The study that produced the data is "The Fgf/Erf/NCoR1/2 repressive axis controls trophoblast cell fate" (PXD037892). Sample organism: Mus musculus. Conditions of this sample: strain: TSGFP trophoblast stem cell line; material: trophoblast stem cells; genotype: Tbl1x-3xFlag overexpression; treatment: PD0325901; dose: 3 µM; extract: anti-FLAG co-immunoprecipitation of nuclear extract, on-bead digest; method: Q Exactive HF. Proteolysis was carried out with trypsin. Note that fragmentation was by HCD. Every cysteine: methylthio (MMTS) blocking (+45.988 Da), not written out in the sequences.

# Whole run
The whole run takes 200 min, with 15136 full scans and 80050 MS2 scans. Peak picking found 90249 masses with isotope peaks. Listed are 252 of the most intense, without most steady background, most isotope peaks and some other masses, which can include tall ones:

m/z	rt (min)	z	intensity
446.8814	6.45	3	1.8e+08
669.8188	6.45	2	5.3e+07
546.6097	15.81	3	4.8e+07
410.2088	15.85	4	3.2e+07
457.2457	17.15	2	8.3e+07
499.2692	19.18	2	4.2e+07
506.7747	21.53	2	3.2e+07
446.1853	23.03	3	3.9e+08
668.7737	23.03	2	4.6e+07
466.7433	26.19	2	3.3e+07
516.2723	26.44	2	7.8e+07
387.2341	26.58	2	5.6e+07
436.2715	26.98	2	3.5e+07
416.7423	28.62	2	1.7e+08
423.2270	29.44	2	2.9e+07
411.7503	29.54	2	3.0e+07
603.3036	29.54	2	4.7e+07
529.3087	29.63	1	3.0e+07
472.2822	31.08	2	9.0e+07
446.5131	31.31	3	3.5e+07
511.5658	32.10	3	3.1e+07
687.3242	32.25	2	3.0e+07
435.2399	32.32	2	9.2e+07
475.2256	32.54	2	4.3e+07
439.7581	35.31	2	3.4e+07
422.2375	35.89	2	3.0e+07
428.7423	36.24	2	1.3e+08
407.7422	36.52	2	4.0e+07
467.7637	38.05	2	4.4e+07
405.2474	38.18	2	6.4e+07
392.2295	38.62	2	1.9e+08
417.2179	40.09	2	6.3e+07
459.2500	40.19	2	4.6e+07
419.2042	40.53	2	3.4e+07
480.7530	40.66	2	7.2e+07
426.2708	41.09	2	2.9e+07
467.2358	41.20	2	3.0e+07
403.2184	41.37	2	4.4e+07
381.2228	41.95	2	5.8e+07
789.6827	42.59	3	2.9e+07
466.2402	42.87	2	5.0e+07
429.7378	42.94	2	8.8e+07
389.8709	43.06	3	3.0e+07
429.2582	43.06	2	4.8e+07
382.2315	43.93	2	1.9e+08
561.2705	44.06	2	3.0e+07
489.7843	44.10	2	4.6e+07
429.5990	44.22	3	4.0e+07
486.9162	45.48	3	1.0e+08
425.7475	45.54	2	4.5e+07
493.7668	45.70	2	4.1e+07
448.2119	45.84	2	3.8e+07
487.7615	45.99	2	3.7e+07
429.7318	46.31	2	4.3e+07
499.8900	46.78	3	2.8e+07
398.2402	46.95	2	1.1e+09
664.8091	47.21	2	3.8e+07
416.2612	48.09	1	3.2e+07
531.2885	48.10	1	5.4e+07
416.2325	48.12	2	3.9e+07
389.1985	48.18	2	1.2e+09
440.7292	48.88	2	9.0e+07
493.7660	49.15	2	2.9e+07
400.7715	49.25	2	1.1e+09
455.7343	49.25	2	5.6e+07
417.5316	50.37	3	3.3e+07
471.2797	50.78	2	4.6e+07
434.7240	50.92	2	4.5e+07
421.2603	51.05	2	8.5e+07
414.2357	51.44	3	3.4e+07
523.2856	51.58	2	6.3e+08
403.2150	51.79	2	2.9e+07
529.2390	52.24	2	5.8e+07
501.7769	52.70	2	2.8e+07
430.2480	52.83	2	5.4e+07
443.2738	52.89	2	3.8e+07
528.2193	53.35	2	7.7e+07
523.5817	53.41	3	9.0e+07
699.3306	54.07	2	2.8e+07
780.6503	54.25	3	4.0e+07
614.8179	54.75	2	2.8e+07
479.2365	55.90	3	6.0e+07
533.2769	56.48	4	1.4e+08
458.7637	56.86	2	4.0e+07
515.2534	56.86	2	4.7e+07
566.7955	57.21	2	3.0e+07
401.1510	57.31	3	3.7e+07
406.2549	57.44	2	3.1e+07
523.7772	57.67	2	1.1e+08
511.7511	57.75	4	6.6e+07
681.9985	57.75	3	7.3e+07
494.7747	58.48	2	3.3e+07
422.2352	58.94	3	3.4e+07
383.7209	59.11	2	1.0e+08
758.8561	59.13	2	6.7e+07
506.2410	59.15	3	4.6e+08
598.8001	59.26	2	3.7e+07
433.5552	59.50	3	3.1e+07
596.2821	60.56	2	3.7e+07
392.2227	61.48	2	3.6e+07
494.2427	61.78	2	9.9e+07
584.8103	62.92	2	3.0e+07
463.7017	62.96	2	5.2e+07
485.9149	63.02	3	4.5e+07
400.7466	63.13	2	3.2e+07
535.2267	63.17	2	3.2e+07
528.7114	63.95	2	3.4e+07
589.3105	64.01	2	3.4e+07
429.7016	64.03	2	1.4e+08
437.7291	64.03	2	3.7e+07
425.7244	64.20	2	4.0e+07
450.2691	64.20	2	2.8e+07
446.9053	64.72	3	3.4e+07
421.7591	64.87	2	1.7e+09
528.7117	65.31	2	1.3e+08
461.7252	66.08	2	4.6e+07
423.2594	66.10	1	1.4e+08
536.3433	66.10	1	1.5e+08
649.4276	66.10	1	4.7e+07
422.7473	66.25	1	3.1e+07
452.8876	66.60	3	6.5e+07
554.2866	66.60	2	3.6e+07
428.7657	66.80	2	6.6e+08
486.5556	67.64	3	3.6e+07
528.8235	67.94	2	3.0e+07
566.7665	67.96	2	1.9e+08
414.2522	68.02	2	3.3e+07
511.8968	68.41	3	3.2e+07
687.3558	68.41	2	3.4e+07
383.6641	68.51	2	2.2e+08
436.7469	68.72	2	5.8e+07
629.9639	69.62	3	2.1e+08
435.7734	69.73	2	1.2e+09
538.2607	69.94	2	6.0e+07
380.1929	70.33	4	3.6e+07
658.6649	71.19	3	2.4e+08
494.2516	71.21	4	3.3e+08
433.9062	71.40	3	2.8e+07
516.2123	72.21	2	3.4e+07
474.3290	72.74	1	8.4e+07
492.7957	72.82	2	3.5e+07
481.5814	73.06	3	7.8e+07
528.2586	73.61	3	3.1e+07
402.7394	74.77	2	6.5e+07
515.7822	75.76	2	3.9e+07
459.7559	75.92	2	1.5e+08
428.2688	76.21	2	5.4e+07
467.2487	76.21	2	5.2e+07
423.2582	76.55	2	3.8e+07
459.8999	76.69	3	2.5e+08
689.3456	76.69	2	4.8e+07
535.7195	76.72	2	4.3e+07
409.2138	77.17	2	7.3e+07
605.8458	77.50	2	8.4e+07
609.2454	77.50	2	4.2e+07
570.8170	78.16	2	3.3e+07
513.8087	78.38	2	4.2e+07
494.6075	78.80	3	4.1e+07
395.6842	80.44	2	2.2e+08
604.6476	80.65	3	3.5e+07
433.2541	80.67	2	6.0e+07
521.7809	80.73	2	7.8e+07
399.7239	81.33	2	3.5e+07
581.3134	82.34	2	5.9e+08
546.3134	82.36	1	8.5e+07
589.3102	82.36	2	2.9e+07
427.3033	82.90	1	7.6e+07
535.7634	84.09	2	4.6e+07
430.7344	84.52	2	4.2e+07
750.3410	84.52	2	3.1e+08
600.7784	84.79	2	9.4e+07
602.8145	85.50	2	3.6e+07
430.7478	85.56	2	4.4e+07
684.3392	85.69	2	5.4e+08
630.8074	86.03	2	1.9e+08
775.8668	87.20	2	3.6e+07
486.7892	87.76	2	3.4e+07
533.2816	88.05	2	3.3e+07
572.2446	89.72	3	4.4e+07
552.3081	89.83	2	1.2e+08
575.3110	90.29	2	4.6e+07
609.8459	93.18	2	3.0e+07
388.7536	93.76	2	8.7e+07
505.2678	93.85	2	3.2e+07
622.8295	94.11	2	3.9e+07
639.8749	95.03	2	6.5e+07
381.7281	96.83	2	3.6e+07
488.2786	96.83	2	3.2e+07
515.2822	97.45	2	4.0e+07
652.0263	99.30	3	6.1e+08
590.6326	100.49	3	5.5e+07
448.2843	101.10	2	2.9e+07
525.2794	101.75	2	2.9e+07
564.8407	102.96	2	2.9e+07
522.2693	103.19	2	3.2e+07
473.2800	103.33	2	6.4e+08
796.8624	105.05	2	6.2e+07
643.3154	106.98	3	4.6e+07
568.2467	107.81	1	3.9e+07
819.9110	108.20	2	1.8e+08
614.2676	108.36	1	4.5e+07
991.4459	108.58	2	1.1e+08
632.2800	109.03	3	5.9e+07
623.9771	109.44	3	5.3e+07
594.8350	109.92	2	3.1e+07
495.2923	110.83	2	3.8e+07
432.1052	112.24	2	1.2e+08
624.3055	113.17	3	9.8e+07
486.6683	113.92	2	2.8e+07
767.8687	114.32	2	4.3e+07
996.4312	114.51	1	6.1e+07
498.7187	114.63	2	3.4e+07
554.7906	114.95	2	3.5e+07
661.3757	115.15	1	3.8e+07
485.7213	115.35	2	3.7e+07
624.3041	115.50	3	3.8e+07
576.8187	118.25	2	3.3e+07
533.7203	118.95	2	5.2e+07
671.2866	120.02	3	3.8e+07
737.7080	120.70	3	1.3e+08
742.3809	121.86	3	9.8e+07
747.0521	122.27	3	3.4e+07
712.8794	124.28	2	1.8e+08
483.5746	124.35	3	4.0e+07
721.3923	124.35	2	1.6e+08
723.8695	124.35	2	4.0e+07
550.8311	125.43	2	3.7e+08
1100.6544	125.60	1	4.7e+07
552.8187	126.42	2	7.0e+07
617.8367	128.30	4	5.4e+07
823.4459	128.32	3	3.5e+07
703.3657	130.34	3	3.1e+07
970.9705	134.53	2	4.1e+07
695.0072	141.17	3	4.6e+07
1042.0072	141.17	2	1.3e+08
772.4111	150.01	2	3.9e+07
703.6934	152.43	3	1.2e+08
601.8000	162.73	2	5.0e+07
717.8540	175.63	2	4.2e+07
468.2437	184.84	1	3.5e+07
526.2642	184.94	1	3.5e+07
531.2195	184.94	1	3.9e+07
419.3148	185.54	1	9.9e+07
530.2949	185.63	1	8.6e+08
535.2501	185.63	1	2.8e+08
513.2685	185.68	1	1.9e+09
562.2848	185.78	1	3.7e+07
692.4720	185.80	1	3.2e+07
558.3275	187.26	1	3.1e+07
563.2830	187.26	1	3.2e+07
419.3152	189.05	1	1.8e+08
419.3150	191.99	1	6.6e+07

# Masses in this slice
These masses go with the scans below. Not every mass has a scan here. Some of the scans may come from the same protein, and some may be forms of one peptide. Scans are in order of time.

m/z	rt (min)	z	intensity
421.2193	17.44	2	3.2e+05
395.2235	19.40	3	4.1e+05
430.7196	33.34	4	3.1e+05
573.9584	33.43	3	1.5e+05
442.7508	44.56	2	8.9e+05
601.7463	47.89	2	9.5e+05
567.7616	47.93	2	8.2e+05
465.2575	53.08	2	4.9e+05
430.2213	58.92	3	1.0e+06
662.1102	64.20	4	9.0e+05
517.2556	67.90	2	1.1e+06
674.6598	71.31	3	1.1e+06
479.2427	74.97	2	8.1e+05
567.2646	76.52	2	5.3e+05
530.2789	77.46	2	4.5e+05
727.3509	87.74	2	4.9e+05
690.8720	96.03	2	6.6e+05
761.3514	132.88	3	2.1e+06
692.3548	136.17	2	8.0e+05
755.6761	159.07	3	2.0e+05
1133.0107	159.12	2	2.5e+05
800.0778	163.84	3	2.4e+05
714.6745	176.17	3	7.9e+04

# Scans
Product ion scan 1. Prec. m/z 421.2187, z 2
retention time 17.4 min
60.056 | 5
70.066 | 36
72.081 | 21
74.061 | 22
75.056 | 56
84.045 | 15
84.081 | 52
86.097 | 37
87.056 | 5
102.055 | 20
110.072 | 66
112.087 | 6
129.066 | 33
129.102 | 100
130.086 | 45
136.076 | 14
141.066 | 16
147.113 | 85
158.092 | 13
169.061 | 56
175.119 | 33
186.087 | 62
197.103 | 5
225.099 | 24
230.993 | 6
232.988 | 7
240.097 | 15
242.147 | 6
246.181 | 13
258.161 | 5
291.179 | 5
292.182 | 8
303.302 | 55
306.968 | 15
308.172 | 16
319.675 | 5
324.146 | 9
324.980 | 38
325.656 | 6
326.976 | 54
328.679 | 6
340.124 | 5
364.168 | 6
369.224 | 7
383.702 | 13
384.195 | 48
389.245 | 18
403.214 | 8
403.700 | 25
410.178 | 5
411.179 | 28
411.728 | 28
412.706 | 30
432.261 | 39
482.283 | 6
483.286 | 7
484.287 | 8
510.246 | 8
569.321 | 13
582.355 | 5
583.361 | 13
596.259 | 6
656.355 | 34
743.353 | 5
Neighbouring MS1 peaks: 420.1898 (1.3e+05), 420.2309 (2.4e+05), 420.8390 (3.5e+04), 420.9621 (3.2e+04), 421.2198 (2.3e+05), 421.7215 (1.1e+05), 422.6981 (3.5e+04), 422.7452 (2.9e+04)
Leading candidate: GQSHWVK (almost certain, 99%)
From: Nucleoporin SEH1 (Seh1l, Q8R2U0)
Interpreted peaks: y(1)-H2O 129.102; y(1) 147.113; imm H 110.072; b(2) 186.087; b(2)-NH3 169.061; imm K-NH3 84.081; y(6)-NH3^2+ 384.195; y(1)-NH3 130.086; y(3) 432.261; y(5) 656.355; parent-NH3^2+ 412.706; internal SHW 411.179; imm V 72.081; imm Q-NH3 84.045; y(2) 246.181; y(4) 569.321; y(6)-H2O^2+ 383.702; a(2) 158.092; internal SHWV 510.246; b(5) 596.259; y(5)^2+ 328.679; y(5)-H2O^2+ 319.675; b(4) 410.178

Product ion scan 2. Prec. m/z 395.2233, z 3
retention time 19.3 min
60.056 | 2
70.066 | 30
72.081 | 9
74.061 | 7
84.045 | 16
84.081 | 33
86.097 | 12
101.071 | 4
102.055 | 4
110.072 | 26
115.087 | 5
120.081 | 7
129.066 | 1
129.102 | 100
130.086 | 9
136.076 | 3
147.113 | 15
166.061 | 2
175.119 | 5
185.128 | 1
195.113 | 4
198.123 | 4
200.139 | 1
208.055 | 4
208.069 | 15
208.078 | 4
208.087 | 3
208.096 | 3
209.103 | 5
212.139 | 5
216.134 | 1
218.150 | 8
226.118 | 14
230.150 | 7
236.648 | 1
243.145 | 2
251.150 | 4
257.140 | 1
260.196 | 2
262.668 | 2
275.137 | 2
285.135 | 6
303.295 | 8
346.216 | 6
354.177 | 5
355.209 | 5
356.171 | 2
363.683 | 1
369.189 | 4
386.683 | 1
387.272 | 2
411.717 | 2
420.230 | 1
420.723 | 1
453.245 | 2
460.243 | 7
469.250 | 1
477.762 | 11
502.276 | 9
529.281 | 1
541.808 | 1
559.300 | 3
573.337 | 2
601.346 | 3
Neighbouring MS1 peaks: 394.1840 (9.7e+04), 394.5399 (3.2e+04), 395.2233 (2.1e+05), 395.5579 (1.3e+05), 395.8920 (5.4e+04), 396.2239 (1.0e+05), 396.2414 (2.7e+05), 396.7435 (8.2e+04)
Leading candidate: TKPQQVFHAK (almost certain, 99%)
From: Retinoic acid-induced protein 1 (Rai1, Q61818)
Interpreted peaks: y(1)-H2O 129.102; imm K-NH3 84.081; imm P 70.066; imm H 110.072; imm Q-NH3 84.045; y(1) 147.113; y(8)^2+ 477.762; y(4) 502.276; y(1)-NH3 130.086; imm V 72.081; y(2) 218.150; imm F 120.081; b(2) 230.150; y(1)^2+ 74.061; b(2)-H2O 212.139; y(3) 355.209; internal PQQ 354.177; imm Q 101.071; y(5) 601.346; internal PQQV 453.245; internal FHA 356.171; y(9)^2+ 541.808; y(2)-H2O 200.139; y(7)-NH3^2+ 420.723; y(8)-NH3^2+ 469.250

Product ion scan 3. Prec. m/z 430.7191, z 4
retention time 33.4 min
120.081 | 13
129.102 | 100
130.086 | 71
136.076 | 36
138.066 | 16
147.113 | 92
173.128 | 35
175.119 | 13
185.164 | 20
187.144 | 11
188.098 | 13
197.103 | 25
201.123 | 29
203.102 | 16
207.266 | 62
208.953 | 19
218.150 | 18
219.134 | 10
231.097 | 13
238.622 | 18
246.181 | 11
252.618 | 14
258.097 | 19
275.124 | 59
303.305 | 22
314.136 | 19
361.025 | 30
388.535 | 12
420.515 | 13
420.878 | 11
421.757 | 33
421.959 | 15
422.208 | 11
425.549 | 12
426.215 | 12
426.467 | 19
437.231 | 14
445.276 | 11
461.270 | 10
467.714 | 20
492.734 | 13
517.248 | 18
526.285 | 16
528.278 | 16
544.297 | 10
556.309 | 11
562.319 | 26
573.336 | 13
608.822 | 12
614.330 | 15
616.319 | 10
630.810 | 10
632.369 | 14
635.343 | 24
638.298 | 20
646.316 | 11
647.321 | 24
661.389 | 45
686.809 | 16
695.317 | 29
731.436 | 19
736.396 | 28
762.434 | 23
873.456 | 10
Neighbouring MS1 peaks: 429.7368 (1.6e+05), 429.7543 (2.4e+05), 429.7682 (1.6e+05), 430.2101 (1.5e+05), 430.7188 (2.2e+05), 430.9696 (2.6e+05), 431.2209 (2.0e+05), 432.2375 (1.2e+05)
Leading candidate: HHTQETLHYQNLAK (almost certain, 99%)
From: Retinoic acid-induced protein 1 (Rai1, Q61818)
Interpreted peaks: y(1)-H2O 129.102; y(1) 147.113; y(1)-NH3 130.086; b(2) 275.124; imm Y 136.076; b(11)^2+ 695.317; y(2)-NH3 201.123; y(6) 736.396; b(10)^2+ 638.298; parent-NH3^4+ 426.467; y(2) 218.150; b(2)^2+ 138.066; b(11)-NH3^2+ 686.809; b(4)^2+ 252.618; y(7)^2+ 437.231; b(8)^2+ 492.734; y(5) 573.336; parent-H2O^4+ 426.215; y(10)^2+ 608.822; y(5)-NH3 556.309; y(4) 445.276; y(7) 873.456; y(9)^2+ 544.297

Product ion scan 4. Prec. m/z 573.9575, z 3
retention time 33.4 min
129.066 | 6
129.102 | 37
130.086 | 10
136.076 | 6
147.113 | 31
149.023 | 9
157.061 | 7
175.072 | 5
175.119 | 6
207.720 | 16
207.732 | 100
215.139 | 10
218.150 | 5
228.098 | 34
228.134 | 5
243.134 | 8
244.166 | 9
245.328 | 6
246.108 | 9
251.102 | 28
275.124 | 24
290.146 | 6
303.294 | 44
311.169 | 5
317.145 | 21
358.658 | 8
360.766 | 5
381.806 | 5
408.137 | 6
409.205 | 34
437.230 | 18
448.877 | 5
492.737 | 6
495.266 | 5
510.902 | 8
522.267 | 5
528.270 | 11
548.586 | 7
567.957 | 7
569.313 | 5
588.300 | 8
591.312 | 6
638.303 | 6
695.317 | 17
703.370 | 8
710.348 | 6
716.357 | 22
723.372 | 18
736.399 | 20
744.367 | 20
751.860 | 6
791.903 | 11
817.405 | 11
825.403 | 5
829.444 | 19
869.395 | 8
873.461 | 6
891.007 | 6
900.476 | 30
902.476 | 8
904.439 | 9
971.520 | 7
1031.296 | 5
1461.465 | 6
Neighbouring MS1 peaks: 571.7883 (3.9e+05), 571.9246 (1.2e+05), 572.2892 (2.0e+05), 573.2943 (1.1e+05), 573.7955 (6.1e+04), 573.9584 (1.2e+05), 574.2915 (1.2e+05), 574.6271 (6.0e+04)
Same neutral mass as scan 3, at another charge and at about the same time. Recurring here: that scan's b(8)^2+, b(10)^2+, b(11)^2+, y(1), y(2), y(6), y(7) and y(7)^2+.
Leading candidate: HHTQETLHYQNLAK (almost certain, 99%)
From: Retinoic acid-induced protein 1 (Rai1, Q61818)
Interpreted peaks: y(1)-H2O 129.102; y(1) 147.113; b(2) 275.124; y(6) 736.399; y(12)^2+ 723.372; y(7)^2+ 437.230; b(11)^2+ 695.317; y(13)^3+ 528.270; y(13)^2+ 791.903; y(1)-NH3 130.086; b(6)-H2O^2+ 358.658; parent-H2O^3+ 567.957; y(7) 873.461; imm Y 136.076; b(8)^2+ 492.737; b(10)^2+ 638.303; b(12)^2+ 751.860; y(2) 218.150

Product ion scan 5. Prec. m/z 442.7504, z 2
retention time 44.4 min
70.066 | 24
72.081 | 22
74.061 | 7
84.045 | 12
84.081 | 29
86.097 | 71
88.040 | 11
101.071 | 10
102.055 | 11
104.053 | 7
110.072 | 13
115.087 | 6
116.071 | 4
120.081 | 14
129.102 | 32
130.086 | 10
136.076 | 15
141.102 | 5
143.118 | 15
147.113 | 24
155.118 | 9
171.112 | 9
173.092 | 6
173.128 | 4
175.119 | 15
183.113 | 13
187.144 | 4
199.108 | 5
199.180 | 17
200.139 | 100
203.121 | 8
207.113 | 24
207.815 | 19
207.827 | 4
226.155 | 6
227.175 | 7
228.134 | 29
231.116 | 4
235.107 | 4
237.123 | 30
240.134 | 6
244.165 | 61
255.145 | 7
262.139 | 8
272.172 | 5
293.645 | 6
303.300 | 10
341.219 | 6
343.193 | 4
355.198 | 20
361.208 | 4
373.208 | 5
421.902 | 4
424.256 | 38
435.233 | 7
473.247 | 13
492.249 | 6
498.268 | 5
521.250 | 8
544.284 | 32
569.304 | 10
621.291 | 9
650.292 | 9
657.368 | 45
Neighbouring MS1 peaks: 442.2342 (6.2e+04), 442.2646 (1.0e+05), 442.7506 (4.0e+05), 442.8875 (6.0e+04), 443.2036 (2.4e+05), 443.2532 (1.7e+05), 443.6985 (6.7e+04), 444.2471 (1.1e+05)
Leading candidate: NILASNPR (almost certain, 98%)
From: Histone chaperone ASF1A (Asf1a, Q9CQE6) (or a close relative)
Interpreted peaks: a(2) 200.139; imm L/I 86.097; y(6) 657.368; y(5) 544.284; b(2) 228.134; imm P 70.066; y(1) 175.119; y(4) 473.247; y(2)-NH3 255.145; b(3) 341.219; y(2) 272.172

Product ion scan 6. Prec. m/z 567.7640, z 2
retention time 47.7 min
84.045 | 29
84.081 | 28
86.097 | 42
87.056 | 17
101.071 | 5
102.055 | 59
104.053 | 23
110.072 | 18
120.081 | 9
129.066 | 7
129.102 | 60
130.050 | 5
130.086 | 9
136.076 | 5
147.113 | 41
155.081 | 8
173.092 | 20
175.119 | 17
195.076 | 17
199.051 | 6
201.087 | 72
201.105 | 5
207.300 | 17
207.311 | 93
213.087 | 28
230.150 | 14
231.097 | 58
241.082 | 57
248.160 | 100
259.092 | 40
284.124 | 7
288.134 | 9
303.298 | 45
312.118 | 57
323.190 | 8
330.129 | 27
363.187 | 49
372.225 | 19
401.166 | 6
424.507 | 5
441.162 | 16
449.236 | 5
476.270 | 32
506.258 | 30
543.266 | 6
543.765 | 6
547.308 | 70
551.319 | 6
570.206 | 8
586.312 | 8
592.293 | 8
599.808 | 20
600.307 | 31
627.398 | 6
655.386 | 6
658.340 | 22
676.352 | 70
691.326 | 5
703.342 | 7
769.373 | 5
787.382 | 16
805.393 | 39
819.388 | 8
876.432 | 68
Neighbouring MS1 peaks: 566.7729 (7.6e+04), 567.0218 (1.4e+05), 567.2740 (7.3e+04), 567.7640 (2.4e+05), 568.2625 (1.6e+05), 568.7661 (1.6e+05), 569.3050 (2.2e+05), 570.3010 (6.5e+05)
Leading candidate: EEAEEALDTK (almost certain, 99%)
From: Retinoic acid-induced protein 1 (Rai1, Q61818)
Interpreted peaks: y(2) 248.160; internal EA 201.087; y(6) 676.352; y(5) 547.308; y(8) 876.432; y(1)-H2O 129.102; a(1) 102.055; a(2) 231.097; b(3)-H2O 312.118; b(2)-H2O 241.082; y(3) 363.187; imm L/I 86.097; y(1) 147.113; b(2) 259.092; y(7) 805.393; y(4) 476.270; imm E-H2O 84.045; imm K-NH3 84.081; b(3) 330.129; y(6)-H2O 658.340; internal EA-CO 173.092; y(7)-H2O 787.382; b(4)-H2O 441.162; y(2)-H2O 230.150; y(1)-NH3 130.086; b(5)-H2O 570.206; internal AEEA 401.166

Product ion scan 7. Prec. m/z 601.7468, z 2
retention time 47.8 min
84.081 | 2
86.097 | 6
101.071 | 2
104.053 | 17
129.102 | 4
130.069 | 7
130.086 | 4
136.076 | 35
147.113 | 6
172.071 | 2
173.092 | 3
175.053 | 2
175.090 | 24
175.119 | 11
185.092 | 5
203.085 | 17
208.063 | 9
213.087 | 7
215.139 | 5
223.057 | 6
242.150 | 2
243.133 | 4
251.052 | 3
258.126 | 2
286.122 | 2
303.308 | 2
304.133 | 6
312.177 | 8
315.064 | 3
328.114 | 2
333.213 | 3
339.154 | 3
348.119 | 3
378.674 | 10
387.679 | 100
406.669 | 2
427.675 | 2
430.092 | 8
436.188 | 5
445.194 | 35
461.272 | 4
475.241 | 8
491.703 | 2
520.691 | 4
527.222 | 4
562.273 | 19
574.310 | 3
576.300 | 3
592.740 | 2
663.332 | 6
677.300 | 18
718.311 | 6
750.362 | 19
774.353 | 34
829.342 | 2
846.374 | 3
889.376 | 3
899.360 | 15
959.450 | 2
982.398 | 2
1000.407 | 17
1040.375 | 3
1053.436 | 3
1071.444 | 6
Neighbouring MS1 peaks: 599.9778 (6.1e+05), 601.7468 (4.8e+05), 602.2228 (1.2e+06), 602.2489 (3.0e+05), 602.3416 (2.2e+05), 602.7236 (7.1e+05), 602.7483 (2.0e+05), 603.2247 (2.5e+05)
Leading candidate: MATCSSDQSVK (almost certain, 99%)
From: Nucleoporin SEH1 (Seh1l, Q8R2U0)
Interpreted peaks: a(2) 175.090; y(7) 750.362; y(9) 1000.407; imm M 104.053; b(2) 203.085; y(8) 899.360; b(3) 304.133; y(6) 663.332; y(10) 1071.444; y(1) 147.113; y(1)-H2O 129.102; y(10)-H2O^2+ 527.222; y(4) 461.272; y(1)-NH3 130.086; y(3) 333.213; y(5) 576.300; y(10)-H2O 1053.436; b(3)-H2O 286.122; imm K-NH3 84.081; imm Q 101.071; parent-H2O^2+ 592.740; y(9)-H2O^2+ 491.703; y(9)-H2O 982.398

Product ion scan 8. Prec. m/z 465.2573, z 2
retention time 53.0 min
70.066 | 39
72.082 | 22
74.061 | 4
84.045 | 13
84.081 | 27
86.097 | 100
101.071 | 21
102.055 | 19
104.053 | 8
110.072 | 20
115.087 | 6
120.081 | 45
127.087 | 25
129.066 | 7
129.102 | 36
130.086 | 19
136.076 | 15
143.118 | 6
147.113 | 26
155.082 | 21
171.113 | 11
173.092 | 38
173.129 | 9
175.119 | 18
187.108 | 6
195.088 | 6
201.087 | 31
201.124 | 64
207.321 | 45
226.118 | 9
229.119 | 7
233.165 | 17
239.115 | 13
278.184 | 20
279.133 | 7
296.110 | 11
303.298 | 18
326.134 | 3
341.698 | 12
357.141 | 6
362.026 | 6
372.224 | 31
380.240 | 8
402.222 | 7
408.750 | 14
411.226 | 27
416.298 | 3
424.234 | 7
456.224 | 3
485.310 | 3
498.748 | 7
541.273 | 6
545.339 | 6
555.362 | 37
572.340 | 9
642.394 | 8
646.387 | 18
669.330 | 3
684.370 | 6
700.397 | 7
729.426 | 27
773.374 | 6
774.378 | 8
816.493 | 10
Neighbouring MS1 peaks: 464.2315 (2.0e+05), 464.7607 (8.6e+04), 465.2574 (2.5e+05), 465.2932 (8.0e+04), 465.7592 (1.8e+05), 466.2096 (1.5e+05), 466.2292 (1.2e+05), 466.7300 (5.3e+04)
Leading candidate: AESSPGLLR (highly likely, 95%)
From: Retinoic acid-induced protein 1 (Rai1, Q61818)
Interpreted peaks: imm L/I 86.097; imm P 70.066; a(2) 173.092; y(5) 555.362; b(2) 201.087; y(7) 729.426; y(5)^2+ 278.184; imm E 102.055; y(1) 175.119; imm E-H2O 84.045; y(6) 642.394; b(4)-H2O 357.141

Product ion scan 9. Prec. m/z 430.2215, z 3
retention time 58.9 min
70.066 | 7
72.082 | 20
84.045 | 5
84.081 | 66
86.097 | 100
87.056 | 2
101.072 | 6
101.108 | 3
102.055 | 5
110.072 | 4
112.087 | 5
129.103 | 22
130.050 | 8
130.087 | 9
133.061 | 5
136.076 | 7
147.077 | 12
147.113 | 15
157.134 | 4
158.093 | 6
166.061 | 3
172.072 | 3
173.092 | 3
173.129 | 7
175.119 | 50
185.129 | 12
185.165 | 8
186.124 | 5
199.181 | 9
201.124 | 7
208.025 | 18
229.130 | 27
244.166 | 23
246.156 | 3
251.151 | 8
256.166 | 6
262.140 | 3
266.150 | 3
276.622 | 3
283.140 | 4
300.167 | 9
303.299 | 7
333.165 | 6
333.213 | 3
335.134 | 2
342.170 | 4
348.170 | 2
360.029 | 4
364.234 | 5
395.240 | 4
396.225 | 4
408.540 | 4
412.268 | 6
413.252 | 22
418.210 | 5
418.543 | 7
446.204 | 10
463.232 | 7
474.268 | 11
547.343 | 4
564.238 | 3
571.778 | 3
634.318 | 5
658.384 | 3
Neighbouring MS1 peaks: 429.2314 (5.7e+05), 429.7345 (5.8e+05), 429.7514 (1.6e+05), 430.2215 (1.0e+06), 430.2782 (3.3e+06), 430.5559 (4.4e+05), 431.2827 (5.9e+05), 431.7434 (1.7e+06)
Leading candidate: RGTCAFSILFK (less likely, 30%); else none of these (more likely than not, 70%)
From: GTPase-activating protein and VPS9 domain-containing protein 1 (Gapvd1, Q6PAR5), if the peptide is right
Interpreted peaks: imm L/I 86.097; imm K-NH3 84.081; y(7)^2+ 413.252; y(1)-H2O 129.103; y(1) 147.113; y(1)-NH3 130.087; b(3)^2+ 158.093; imm R-NH3 112.087; imm K 101.108; b(10)^2+ 571.778

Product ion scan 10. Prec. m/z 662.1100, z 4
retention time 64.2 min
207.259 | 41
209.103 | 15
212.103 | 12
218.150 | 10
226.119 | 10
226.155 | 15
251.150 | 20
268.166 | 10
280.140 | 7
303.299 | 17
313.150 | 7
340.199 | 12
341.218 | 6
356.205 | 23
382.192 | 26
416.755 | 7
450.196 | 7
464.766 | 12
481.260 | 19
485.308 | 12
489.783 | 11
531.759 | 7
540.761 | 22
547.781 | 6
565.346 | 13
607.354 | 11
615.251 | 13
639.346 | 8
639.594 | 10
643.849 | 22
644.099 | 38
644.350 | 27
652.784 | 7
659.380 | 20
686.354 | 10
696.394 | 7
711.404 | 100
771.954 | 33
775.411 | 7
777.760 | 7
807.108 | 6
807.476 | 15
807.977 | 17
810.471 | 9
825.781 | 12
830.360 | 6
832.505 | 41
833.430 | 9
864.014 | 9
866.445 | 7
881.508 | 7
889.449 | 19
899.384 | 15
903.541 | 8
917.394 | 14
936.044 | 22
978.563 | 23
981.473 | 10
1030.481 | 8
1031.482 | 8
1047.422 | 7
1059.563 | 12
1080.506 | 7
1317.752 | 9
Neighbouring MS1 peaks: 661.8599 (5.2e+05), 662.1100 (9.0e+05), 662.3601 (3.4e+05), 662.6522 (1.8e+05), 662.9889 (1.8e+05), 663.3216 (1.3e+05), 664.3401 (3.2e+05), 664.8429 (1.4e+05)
Leading candidate: APGSSGTSQGSLAPKPNKPAVPEGPIAK isolated at M+2 (almost certain, 99%)
From: Retinoic acid-induced protein 1 (Rai1, Q61818)
Interpreted peaks: y(7) 711.404; y(27)^4+ M+1 644.099; y(15)^2+ 771.954; y(27)^4+ M+2 644.350; y(7)^2+ 356.205; y(10) 978.563; y(27)^4+ 643.849; y(19)^2+ 936.044; y(13)^2+ 659.380; y(16)^2+ M+1 807.977; y(16)^2+ 807.476; internal PK 226.155; b(11)-H2O 899.384; b(11) 917.394; internal PKPNK 565.346; internal PN 212.103; internal KPN 340.199; y(5) 485.308; y(26)^3+ 825.781; y(10)^2+ 489.783; internal PNKPAV 607.354; b(3) 226.119; y(2) 218.150; internal PAV 268.166; y(8) 810.471; b(18)^2+ 833.430; y(17)^2+ 864.014; y(13) 1317.752; b(12) M+1 1031.482; b(12) 1030.481; y(9) 881.508; b(4) 313.150; y(24)^3+ 777.760; b(10) 830.360

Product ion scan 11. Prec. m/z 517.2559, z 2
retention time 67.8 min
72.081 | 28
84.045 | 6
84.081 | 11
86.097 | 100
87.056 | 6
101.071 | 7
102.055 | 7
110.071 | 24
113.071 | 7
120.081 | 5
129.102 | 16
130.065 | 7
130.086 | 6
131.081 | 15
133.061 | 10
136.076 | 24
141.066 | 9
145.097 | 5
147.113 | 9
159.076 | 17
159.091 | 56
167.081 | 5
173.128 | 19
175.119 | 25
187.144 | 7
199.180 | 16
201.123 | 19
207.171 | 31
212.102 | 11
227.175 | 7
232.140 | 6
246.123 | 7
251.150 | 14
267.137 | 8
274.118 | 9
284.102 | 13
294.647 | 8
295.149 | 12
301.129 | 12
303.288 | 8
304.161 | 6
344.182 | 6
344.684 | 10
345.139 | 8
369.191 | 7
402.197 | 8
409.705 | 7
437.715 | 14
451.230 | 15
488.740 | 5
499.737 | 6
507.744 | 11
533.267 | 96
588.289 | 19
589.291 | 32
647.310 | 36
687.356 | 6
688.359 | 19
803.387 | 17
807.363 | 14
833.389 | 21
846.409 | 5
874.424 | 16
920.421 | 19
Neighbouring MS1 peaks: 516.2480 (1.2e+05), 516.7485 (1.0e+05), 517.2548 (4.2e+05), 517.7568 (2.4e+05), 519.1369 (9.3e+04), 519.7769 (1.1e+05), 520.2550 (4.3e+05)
Leading candidate: ISWNPSSSR (almost certain, 99%)
From: Nucleoporin SEH1 (Seh1l, Q8R2U0)
Interpreted peaks: imm L/I 86.097; y(5) 533.267; imm W 159.091; y(6) 647.310; y(1) 175.119; y(7) 833.389; a(2) 173.128; y(8) 920.421; b(2) 201.123; internal WN 301.129; internal NP 212.102; internal SW 274.118; y(5)^2+ 267.137; internal SW-CO 246.123; b(3)-H2O 369.191; imm N 87.056

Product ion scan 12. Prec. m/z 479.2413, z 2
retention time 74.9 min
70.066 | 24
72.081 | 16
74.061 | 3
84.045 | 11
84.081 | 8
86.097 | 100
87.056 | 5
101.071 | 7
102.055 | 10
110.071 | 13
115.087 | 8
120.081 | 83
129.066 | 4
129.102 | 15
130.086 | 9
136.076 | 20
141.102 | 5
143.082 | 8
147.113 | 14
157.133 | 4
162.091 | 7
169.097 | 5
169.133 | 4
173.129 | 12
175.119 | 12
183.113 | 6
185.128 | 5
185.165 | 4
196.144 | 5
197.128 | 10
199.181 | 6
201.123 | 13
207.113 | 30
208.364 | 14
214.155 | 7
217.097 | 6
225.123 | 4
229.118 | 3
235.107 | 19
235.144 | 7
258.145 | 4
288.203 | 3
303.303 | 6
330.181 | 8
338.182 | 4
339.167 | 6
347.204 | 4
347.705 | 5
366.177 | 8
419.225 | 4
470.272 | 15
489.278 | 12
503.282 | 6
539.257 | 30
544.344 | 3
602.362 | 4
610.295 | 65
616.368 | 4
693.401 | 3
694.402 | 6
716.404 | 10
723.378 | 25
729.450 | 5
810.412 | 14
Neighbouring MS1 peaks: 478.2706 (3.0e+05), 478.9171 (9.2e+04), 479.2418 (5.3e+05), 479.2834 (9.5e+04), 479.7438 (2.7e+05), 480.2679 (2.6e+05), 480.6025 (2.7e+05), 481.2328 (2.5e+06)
Leading candidate: FSIASNYR (almost certain, 99%)
From: Serine protease inhibitor A3K (Serpina3k, P07759)
Interpreted peaks: imm L/I 86.097; imm F 120.081; y(5) 610.295; y(4) 539.257; a(2) 207.113; y(6) 723.378; imm Y 136.076; b(2) 235.107; y(7) 810.412; internal SI 201.123; internal SI-CO 173.129; y(1) 175.119; b(3)-H2O 330.181; internal SI-H2O 183.113; b(2)-H2O 217.097; imm N 87.056; internal IA 185.128; internal IA-CO 157.133; y(2) 338.182; b(4) 419.225

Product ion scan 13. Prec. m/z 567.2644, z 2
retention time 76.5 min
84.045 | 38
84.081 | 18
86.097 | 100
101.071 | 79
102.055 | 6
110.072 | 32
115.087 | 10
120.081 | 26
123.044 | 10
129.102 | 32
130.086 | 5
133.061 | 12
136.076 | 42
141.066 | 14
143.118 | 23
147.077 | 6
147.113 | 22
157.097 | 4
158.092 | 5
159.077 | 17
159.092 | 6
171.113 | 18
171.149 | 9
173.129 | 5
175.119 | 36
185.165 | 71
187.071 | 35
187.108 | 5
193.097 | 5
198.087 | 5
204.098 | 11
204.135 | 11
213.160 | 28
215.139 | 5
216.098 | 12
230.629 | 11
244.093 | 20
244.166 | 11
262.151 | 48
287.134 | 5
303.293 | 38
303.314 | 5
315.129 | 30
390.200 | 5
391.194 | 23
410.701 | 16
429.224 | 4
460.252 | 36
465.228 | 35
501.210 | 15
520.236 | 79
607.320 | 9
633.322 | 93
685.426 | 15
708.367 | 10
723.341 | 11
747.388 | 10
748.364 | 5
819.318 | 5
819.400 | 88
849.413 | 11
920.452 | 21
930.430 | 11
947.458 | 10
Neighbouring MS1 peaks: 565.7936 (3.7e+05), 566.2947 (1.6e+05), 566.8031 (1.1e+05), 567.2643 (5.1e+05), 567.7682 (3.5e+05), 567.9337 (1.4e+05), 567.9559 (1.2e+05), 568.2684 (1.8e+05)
Leading candidate: ADQWLEESR (almost certain, 99%)
From: Retinoic acid-induced protein 1 (Rai1, Q61818) (or a close relative)
Interpreted peaks: imm L/I 86.097; y(5) 633.322; y(6) 819.400; imm Q 101.071; y(4) 520.236; y(2) 262.151; imm E-H2O 84.045; y(1) 175.119; y(7)-H2O^2+ 465.228; b(2) 187.071; b(3) 315.129; y(3) 391.194; internal DQ 244.093; a(2) 159.077; b(4) 501.210; internal DQ-CO 216.098; y(7)-NH3 930.430; y(7) 947.458; imm W 159.092; imm E 102.055; a(3) 287.134; y(1)-NH3 158.092

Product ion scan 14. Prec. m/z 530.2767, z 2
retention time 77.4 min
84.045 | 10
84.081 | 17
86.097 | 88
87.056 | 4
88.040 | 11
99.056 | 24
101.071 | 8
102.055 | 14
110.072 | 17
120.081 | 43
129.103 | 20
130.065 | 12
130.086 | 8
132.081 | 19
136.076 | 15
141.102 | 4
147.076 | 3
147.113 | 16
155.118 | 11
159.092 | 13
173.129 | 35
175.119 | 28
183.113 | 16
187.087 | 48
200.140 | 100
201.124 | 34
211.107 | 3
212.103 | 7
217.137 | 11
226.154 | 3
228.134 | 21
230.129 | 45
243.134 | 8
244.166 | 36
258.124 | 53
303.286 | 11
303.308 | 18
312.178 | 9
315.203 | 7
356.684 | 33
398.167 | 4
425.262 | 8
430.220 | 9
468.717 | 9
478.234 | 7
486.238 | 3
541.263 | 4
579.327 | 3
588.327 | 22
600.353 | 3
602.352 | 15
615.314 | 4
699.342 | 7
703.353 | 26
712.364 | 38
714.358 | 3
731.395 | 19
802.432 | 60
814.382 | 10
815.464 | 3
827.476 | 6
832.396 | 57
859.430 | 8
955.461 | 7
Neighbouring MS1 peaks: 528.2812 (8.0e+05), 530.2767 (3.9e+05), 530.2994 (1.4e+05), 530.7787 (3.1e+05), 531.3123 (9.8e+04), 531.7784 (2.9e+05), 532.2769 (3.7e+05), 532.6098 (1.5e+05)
Leading candidate: AWAEASSLPK (highly likely, 90%)
From: Retinoic acid-induced protein 1 (Rai1, Q61818)
Interpreted peaks: imm L/I 86.097; y(8) 802.432; b(2) 258.124; a(2) 230.129; y(2) 244.166; y(1)-H2O 129.103; y(7) 731.395; imm K-NH3 84.081; y(1) 147.113; y(6) 602.352; imm E 102.055; imm W 159.092; imm E-H2O 84.045; y(1)-NH3 130.086; y(2)-H2O 226.154
Further peaks fit a co-eluting peptide: NIEDYIHR/2 at m/z 530.26, with y(1) 175.119; b(2) 228.134; y(2) 312.178; y(3) 425.262; y(4) 588.327; y(5) 703.353; y(6) 832.396

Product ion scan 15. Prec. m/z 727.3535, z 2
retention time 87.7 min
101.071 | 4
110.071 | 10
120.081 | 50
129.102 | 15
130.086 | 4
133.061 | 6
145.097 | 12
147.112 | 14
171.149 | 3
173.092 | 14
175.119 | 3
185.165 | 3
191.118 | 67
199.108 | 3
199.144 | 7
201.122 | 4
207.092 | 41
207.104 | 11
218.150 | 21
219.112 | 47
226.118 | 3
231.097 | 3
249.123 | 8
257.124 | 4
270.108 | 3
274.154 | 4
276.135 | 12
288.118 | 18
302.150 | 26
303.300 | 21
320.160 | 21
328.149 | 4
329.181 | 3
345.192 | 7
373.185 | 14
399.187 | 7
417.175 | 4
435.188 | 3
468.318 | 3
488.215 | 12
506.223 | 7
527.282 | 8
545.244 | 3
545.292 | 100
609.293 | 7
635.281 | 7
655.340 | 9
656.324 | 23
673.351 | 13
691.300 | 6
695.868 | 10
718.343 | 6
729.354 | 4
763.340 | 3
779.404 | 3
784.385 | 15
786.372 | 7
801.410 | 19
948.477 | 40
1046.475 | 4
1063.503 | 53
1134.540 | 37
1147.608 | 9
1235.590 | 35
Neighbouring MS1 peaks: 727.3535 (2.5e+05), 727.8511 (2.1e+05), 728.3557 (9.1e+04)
Leading candidate: AFTADFQQPTEAK (almost certain, 99%)
From: Serine protease inhibitor A3K (Serpina3k, P07759)
Interpreted peaks: y(5) 545.292; a(2) 191.118; y(9) 1063.503; imm F 120.081; b(2) 219.112; y(8) 948.477; y(10) 1134.540; y(11) 1235.590; b(3)-H2O 302.150; y(6)-NH3 656.324; b(3) 320.160; y(2) 218.150; y(7) 801.410; internal TAD 288.118; y(1)-H2O 129.102; y(7)-NH3 784.385; y(1) 147.112; internal TA 173.092; b(4)-H2O 373.185; y(6) 673.351; b(5)-H2O 488.215; internal FQ 276.135; internal TA-CO 145.097; y(6)-H2O 655.340; y(5)-H2O 527.282; internal FT 249.123; y(11)-H2O^2+ 609.293; b(5) 506.223; internal PTEA 399.187; b(6)-H2O 635.281; parent-H2O^2+ 718.343; imm Q 101.071; y(1)-NH3 130.086; internal QQ 257.124; y(9)-NH3 1046.475; y(2)-NH3 201.122; internal PTE 328.149; internal TAD-H2O 270.108; internal FTAD 435.188; y(3)-H2O 329.181; internal QP 226.118; b(7)-H2O 763.340; internal PT 199.108; internal TE 231.097

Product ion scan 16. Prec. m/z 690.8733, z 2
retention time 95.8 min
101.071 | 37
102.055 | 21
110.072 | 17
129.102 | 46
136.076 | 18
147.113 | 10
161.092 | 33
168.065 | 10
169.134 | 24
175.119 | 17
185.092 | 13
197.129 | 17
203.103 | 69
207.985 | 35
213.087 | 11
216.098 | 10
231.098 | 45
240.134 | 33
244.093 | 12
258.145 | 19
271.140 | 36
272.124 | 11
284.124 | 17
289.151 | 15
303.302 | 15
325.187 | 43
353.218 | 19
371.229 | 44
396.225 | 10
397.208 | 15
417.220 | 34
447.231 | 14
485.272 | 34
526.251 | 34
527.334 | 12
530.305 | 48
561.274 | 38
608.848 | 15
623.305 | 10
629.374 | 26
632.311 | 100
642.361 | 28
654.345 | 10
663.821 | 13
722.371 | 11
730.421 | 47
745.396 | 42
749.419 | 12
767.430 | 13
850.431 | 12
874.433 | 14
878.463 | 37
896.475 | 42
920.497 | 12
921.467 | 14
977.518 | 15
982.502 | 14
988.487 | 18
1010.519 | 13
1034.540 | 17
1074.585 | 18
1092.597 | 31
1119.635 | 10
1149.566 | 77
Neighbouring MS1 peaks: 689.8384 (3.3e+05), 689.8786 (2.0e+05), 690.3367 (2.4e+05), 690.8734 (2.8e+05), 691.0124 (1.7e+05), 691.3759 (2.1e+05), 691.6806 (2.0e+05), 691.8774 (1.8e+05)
Leading candidate: EKLPGELEPVQAA (almost certain, 99%)
From: Eukaryotic translation initiation factor 3 subunit G (Eif3g, Q9Z1D1)
Interpreted peaks: b(3) 371.229; internal PVQ 325.187; b(8) 896.475; b(8)-H2O 878.463; imm Q 101.071; y(3)-H2O 271.140; y(5) 485.272; internal PGELE 526.251; b(2)-H2O 240.134; y(2) 161.092; b(10) 1092.597; a(1) 102.055; b(3)-H2O 353.218; b(2) 258.145; b(10)-H2O 1074.585; internal PGE 284.124; internal LPGE 397.208; y(3) 289.151; b(7) 767.430; y(10) 1010.519; b(7)-H2O 749.419; y(3)-NH3 272.124; internal PGELEP 623.305; b(6) 654.345; internal PVQA 396.225

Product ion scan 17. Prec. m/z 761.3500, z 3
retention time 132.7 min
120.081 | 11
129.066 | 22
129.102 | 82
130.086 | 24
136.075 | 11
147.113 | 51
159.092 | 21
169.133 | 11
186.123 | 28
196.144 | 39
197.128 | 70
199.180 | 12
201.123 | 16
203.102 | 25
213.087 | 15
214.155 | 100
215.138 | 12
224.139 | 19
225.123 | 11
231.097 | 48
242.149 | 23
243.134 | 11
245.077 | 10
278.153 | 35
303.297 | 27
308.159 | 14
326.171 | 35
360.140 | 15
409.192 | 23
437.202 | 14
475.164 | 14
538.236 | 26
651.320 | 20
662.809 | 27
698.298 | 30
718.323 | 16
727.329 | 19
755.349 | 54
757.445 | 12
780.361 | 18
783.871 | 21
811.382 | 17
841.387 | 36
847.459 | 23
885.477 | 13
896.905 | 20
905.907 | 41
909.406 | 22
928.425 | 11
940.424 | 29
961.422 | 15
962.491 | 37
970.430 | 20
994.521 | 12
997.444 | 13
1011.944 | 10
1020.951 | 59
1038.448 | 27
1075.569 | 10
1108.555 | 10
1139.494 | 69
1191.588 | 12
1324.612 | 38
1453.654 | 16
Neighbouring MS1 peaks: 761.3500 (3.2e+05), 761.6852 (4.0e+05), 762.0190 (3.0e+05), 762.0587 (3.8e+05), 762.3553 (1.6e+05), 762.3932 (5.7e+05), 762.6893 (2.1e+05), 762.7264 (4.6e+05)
Leading candidate: QITEEDLEGKTEEEIEMMK (almost certain, 99%)
From: U4/U6.U5 small nuclear ribonucleoprotein 27 kDa protein (Snrnp27, Q8K194)
Interpreted peaks: a(2) 214.155; y(1)-H2O 129.102; internal IT-H2O 197.128; y(9) 1139.494; y(17)^2+ 1020.951; parent-H2O^3+ 755.349; y(1) 147.113; internal TE 231.097; y(15)^2+ 905.907; y(11) 1324.612; y(14)^2+ 841.387; y(2) 278.153; b(3)-NH3 326.171; b(6)-H2O 698.298; b(8)-H2O 940.424; internal GK 186.123; y(11)^2+ 662.809; y(8) 1038.448; y(4) 538.236; internal TE-CO 203.102; y(1)-NH3 130.086; y(3) 409.192; b(2) 242.149; y(7) 909.406; y(13)^2+ 783.871; y(15)-H2O^2+ 896.905; y(5) 651.320; y(16)^2+ 970.430; y(12)^2+ 727.329; b(2)-H2O 224.139; y(6) 780.361; b(7)-H2O 811.382; y(12)-H2O^2+ 718.323; y(12) 1453.654; y(16)-H2O^2+ 961.422; internal TEE 360.140; internal TE-H2O 213.087; internal TEED 475.164; b(9)-H2O 997.444; internal IT 215.138; b(2)-NH3 225.123; internal LE 243.134; b(16)-H2O^2+ 928.425; internal ED 245.077; y(17)-H2O^2+ 1011.944

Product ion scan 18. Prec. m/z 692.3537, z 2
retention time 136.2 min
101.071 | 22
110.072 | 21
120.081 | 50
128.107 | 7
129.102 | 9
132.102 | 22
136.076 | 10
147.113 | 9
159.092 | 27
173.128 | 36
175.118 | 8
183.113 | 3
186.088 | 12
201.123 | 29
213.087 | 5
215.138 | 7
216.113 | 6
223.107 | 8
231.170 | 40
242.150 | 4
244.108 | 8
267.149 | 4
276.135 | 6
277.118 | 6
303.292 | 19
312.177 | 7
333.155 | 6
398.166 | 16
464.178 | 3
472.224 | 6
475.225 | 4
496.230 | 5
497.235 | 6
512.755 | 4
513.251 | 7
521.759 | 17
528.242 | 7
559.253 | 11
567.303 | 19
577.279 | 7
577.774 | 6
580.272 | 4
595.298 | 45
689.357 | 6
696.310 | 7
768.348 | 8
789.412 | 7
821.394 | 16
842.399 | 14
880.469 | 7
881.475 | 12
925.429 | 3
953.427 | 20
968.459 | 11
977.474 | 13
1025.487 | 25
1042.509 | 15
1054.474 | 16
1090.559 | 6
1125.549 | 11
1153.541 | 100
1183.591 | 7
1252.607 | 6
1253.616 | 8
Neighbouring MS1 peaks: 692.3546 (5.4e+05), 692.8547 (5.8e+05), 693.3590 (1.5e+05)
Leading candidate: VTWAHPEFGQVL (almost certain, 99%)
From: Nucleoporin SEH1 (Seh1l, Q8R2U0)
Interpreted peaks: b(10) 1153.541; imm F 120.081; b(5) 595.298; y(2) 231.170; a(2) 173.128; b(2) 201.123; imm W 159.092; b(9) 1025.487; imm Q 101.071; y(1) 132.102; imm H 110.072; a(5) 567.303; b(7) 821.394; internal GQ 186.088; b(8) 968.459; internal PEFGQ 559.253; a(10) 1125.549; b(11) M+1 1253.616; b(10)^2+ 577.279; y(10) 1183.591; y(7) 789.412; b(9)^2+ 513.251; internal FGQ 333.155; internal EF 277.118; b(11) 1252.607; internal TWAH 496.230; b(2)-H2O 183.113

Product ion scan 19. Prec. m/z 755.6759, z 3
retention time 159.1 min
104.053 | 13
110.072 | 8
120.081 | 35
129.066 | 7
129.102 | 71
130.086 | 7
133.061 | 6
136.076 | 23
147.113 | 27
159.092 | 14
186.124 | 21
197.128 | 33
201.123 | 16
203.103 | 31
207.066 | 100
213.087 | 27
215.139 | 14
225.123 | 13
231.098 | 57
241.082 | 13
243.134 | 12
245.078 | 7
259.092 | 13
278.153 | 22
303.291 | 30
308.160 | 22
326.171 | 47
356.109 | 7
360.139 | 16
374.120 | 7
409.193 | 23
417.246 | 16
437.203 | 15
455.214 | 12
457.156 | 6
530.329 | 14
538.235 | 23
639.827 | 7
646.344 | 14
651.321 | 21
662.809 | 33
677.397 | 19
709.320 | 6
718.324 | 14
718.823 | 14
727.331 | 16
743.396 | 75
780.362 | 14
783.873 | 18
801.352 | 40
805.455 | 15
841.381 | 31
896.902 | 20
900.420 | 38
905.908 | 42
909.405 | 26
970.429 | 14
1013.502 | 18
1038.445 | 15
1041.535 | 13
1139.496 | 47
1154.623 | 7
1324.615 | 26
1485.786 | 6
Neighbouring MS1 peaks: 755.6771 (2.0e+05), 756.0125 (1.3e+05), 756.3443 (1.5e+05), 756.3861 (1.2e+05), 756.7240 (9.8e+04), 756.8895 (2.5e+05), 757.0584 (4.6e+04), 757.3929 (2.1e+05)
Against scan 17, this peptide measures about 17.02 Da lighter. The peaks in common include scan 17's y(9), y(11), y(11)^2+, y(12)^2+, y(13)^2+, y(14)^2+, y(15)^2+ and y(16)^2+. Shifted by that mass: that scan's b(2) to 225.123.
Leading candidate: [Gln->pyro-Glu]-QITEEDLEGKTEEEIEMMK (almost certain, 99%)
From: U4/U6.U5 small nuclear ribonucleoprotein 27 kDa protein (Snrnp27, Q8K194)
Interpreted peaks: y(1)-H2O 129.102; internal TE 231.098; b(3) 326.171; y(9) 1139.496; y(15)^2+ 905.908; y(11)^2+ 662.809; a(2) 197.128; internal TE-CO 203.103; y(14)^2+ 841.381; y(1) 147.113; internal TE-H2O 213.087; y(7) 909.405; y(11) 1324.615; y(3) 409.193; y(4) 538.235; y(2) 278.153; b(3)-H2O 308.160; internal GK 186.124; y(5) 651.321; y(15)-H2O^2+ 896.902; y(13)^2+ 783.873; internal TEE 360.139; y(12)^2+ 727.331; y(8) 1038.445; b(4)-H2O 437.203; y(6) 780.362; y(12)-NH3^2+ 718.823; internal IT 215.139; y(12)-H2O^2+ 718.324; y(16)^2+ 970.429; internal EE-H2O 241.082; b(2) 225.123; internal EE 259.092; imm M 104.053; b(4) 455.214; internal LE 243.134; internal EED 374.120; internal EED-H2O 356.109; y(1)-NH3 130.086; internal ED 245.078

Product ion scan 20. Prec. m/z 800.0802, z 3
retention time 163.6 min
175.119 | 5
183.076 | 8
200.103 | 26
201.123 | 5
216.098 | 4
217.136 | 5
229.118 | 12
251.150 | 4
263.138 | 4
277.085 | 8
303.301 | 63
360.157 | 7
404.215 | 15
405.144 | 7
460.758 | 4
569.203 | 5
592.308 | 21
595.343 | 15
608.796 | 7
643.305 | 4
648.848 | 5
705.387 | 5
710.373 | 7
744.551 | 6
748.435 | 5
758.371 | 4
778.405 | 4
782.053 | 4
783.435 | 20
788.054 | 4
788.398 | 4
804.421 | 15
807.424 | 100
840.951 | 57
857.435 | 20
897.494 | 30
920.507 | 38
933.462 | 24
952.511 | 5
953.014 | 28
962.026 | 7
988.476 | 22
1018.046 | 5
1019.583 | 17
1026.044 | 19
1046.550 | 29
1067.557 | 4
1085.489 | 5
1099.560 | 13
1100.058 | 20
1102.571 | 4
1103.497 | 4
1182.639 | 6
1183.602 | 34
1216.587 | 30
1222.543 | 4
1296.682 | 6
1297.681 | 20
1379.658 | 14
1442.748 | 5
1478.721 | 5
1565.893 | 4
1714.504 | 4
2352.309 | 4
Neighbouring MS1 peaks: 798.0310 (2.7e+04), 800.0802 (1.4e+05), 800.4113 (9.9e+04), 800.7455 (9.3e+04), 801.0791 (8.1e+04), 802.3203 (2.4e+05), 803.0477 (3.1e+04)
Leading candidate: LKGEDNTVMIDYVLPDFSTIK (almost certain, 99%)
From: Actin-related protein 6 (Actr6, Q9D864)
Interpreted peaks: y(7) 807.424; y(8) 920.507; b(11) 1216.587; b(9) 988.476; b(8) 857.435; y(9) 1019.583; y(7)^2+ 404.215; y(5) 595.343; b(12) 1379.658; internal MID 360.157; y(6) 710.373; b(11)^2+ 608.796; y(10) 1182.639; b(13) 1478.721; b(5)-H2O^2+ 263.138; b(7) 758.371; y(8)^2+ 460.758

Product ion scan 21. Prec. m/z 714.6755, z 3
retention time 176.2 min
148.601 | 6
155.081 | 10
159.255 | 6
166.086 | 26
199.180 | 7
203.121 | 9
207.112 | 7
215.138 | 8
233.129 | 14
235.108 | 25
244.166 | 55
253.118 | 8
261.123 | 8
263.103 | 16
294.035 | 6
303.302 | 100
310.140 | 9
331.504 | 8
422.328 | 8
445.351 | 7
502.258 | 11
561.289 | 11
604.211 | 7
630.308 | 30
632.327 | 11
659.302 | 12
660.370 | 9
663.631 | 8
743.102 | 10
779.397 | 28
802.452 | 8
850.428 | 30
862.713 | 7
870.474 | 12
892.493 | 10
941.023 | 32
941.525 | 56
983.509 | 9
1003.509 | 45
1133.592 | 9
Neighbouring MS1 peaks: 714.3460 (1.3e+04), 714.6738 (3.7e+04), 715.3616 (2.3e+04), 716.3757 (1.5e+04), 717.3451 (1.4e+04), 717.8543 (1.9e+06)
Leading candidate: DFSPGLFEDPSVAFATTDPK isolated at M+1 (highly likely, 90%)
From: Retinoic acid-induced protein 1 (Rai1, Q61818)
Interpreted peaks: y(2) 244.166; y(8) 850.428; y(7) 779.397; a(2) 235.108; b(2) 263.103; internal PGLFED 659.302; y(6) 632.327; y(5) 561.289; y(11) 1133.592

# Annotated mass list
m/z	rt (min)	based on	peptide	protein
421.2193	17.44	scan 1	GQSHWVK	Seh1l
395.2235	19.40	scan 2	TKPQQVFHAK	Rai1
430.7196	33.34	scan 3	HHTQETLHYQNLAK	Rai1
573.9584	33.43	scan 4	HHTQETLHYQNLAK	Rai1
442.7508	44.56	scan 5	NILASNPR	Asf1a (or a close relative)
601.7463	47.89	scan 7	MATCSSDQSVK	Seh1l
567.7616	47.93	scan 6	EEAEEALDTK	Rai1
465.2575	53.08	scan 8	AESSPGLLR	Rai1
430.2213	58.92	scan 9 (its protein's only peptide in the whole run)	RGTCAFSILFK (only a guess)	Gapvd1, if the peptide is right (rests on one peptide)
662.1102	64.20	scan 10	APGSSGTSQGSLAPKPNKPAVPEGPIAK isolated at M+2	Rai1
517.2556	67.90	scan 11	ISWNPSSSR	Seh1l
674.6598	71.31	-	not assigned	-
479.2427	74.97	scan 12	FSIASNYR	Serpina3k
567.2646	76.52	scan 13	ADQWLEESR	Rai1 (or a close relative)
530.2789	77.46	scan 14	AWAEASSLPK	Rai1
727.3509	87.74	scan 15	AFTADFQQPTEAK	Serpina3k
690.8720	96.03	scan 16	EKLPGELEPVQAA	Eif3g
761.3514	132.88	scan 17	QITEEDLEGKTEEEIEMMK	Snrnp27
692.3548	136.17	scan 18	VTWAHPEFGQVL	Seh1l
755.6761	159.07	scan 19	[Gln->pyro-Glu]-QITEEDLEGKTEEEIEMMK	Snrnp27
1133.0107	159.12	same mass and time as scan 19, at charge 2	[Gln->pyro-Glu]-QITEEDLEGKTEEEIEMMK	Snrnp27
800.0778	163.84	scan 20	LKGEDNTVMIDYVLPDFSTIK	Actr6
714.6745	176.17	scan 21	DFSPGLFEDPSVAFATTDPK isolated at M+1	Rai1

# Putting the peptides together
- Scans 1, 7, 11 and 18: 4 peptides of Nucleoporin SEH1 (Seh1l, Q8R2U0). These scans cover residues 27-37, 63-74, 99-105 and 168-176 of its 360 residues.
- Scans 2, 3, 4, 6, 8, 10, 13, 14 and 21: 8 peptides of Retinoic acid-induced protein 1 (Rai1, Q61818). These scans cover residues 280-293, 608-617, 664-683, 817-825, 885-894, 944-971, 1133-1142 and 1239-1247 of its 1889 residues. 1 of the peptides could also come from a close relative.
- Scans 12 and 15: 2 peptides of Serine protease inhibitor A3K (Serpina3k, P07759). These scans cover residues 164-176 and 315-322 of its 418 residues.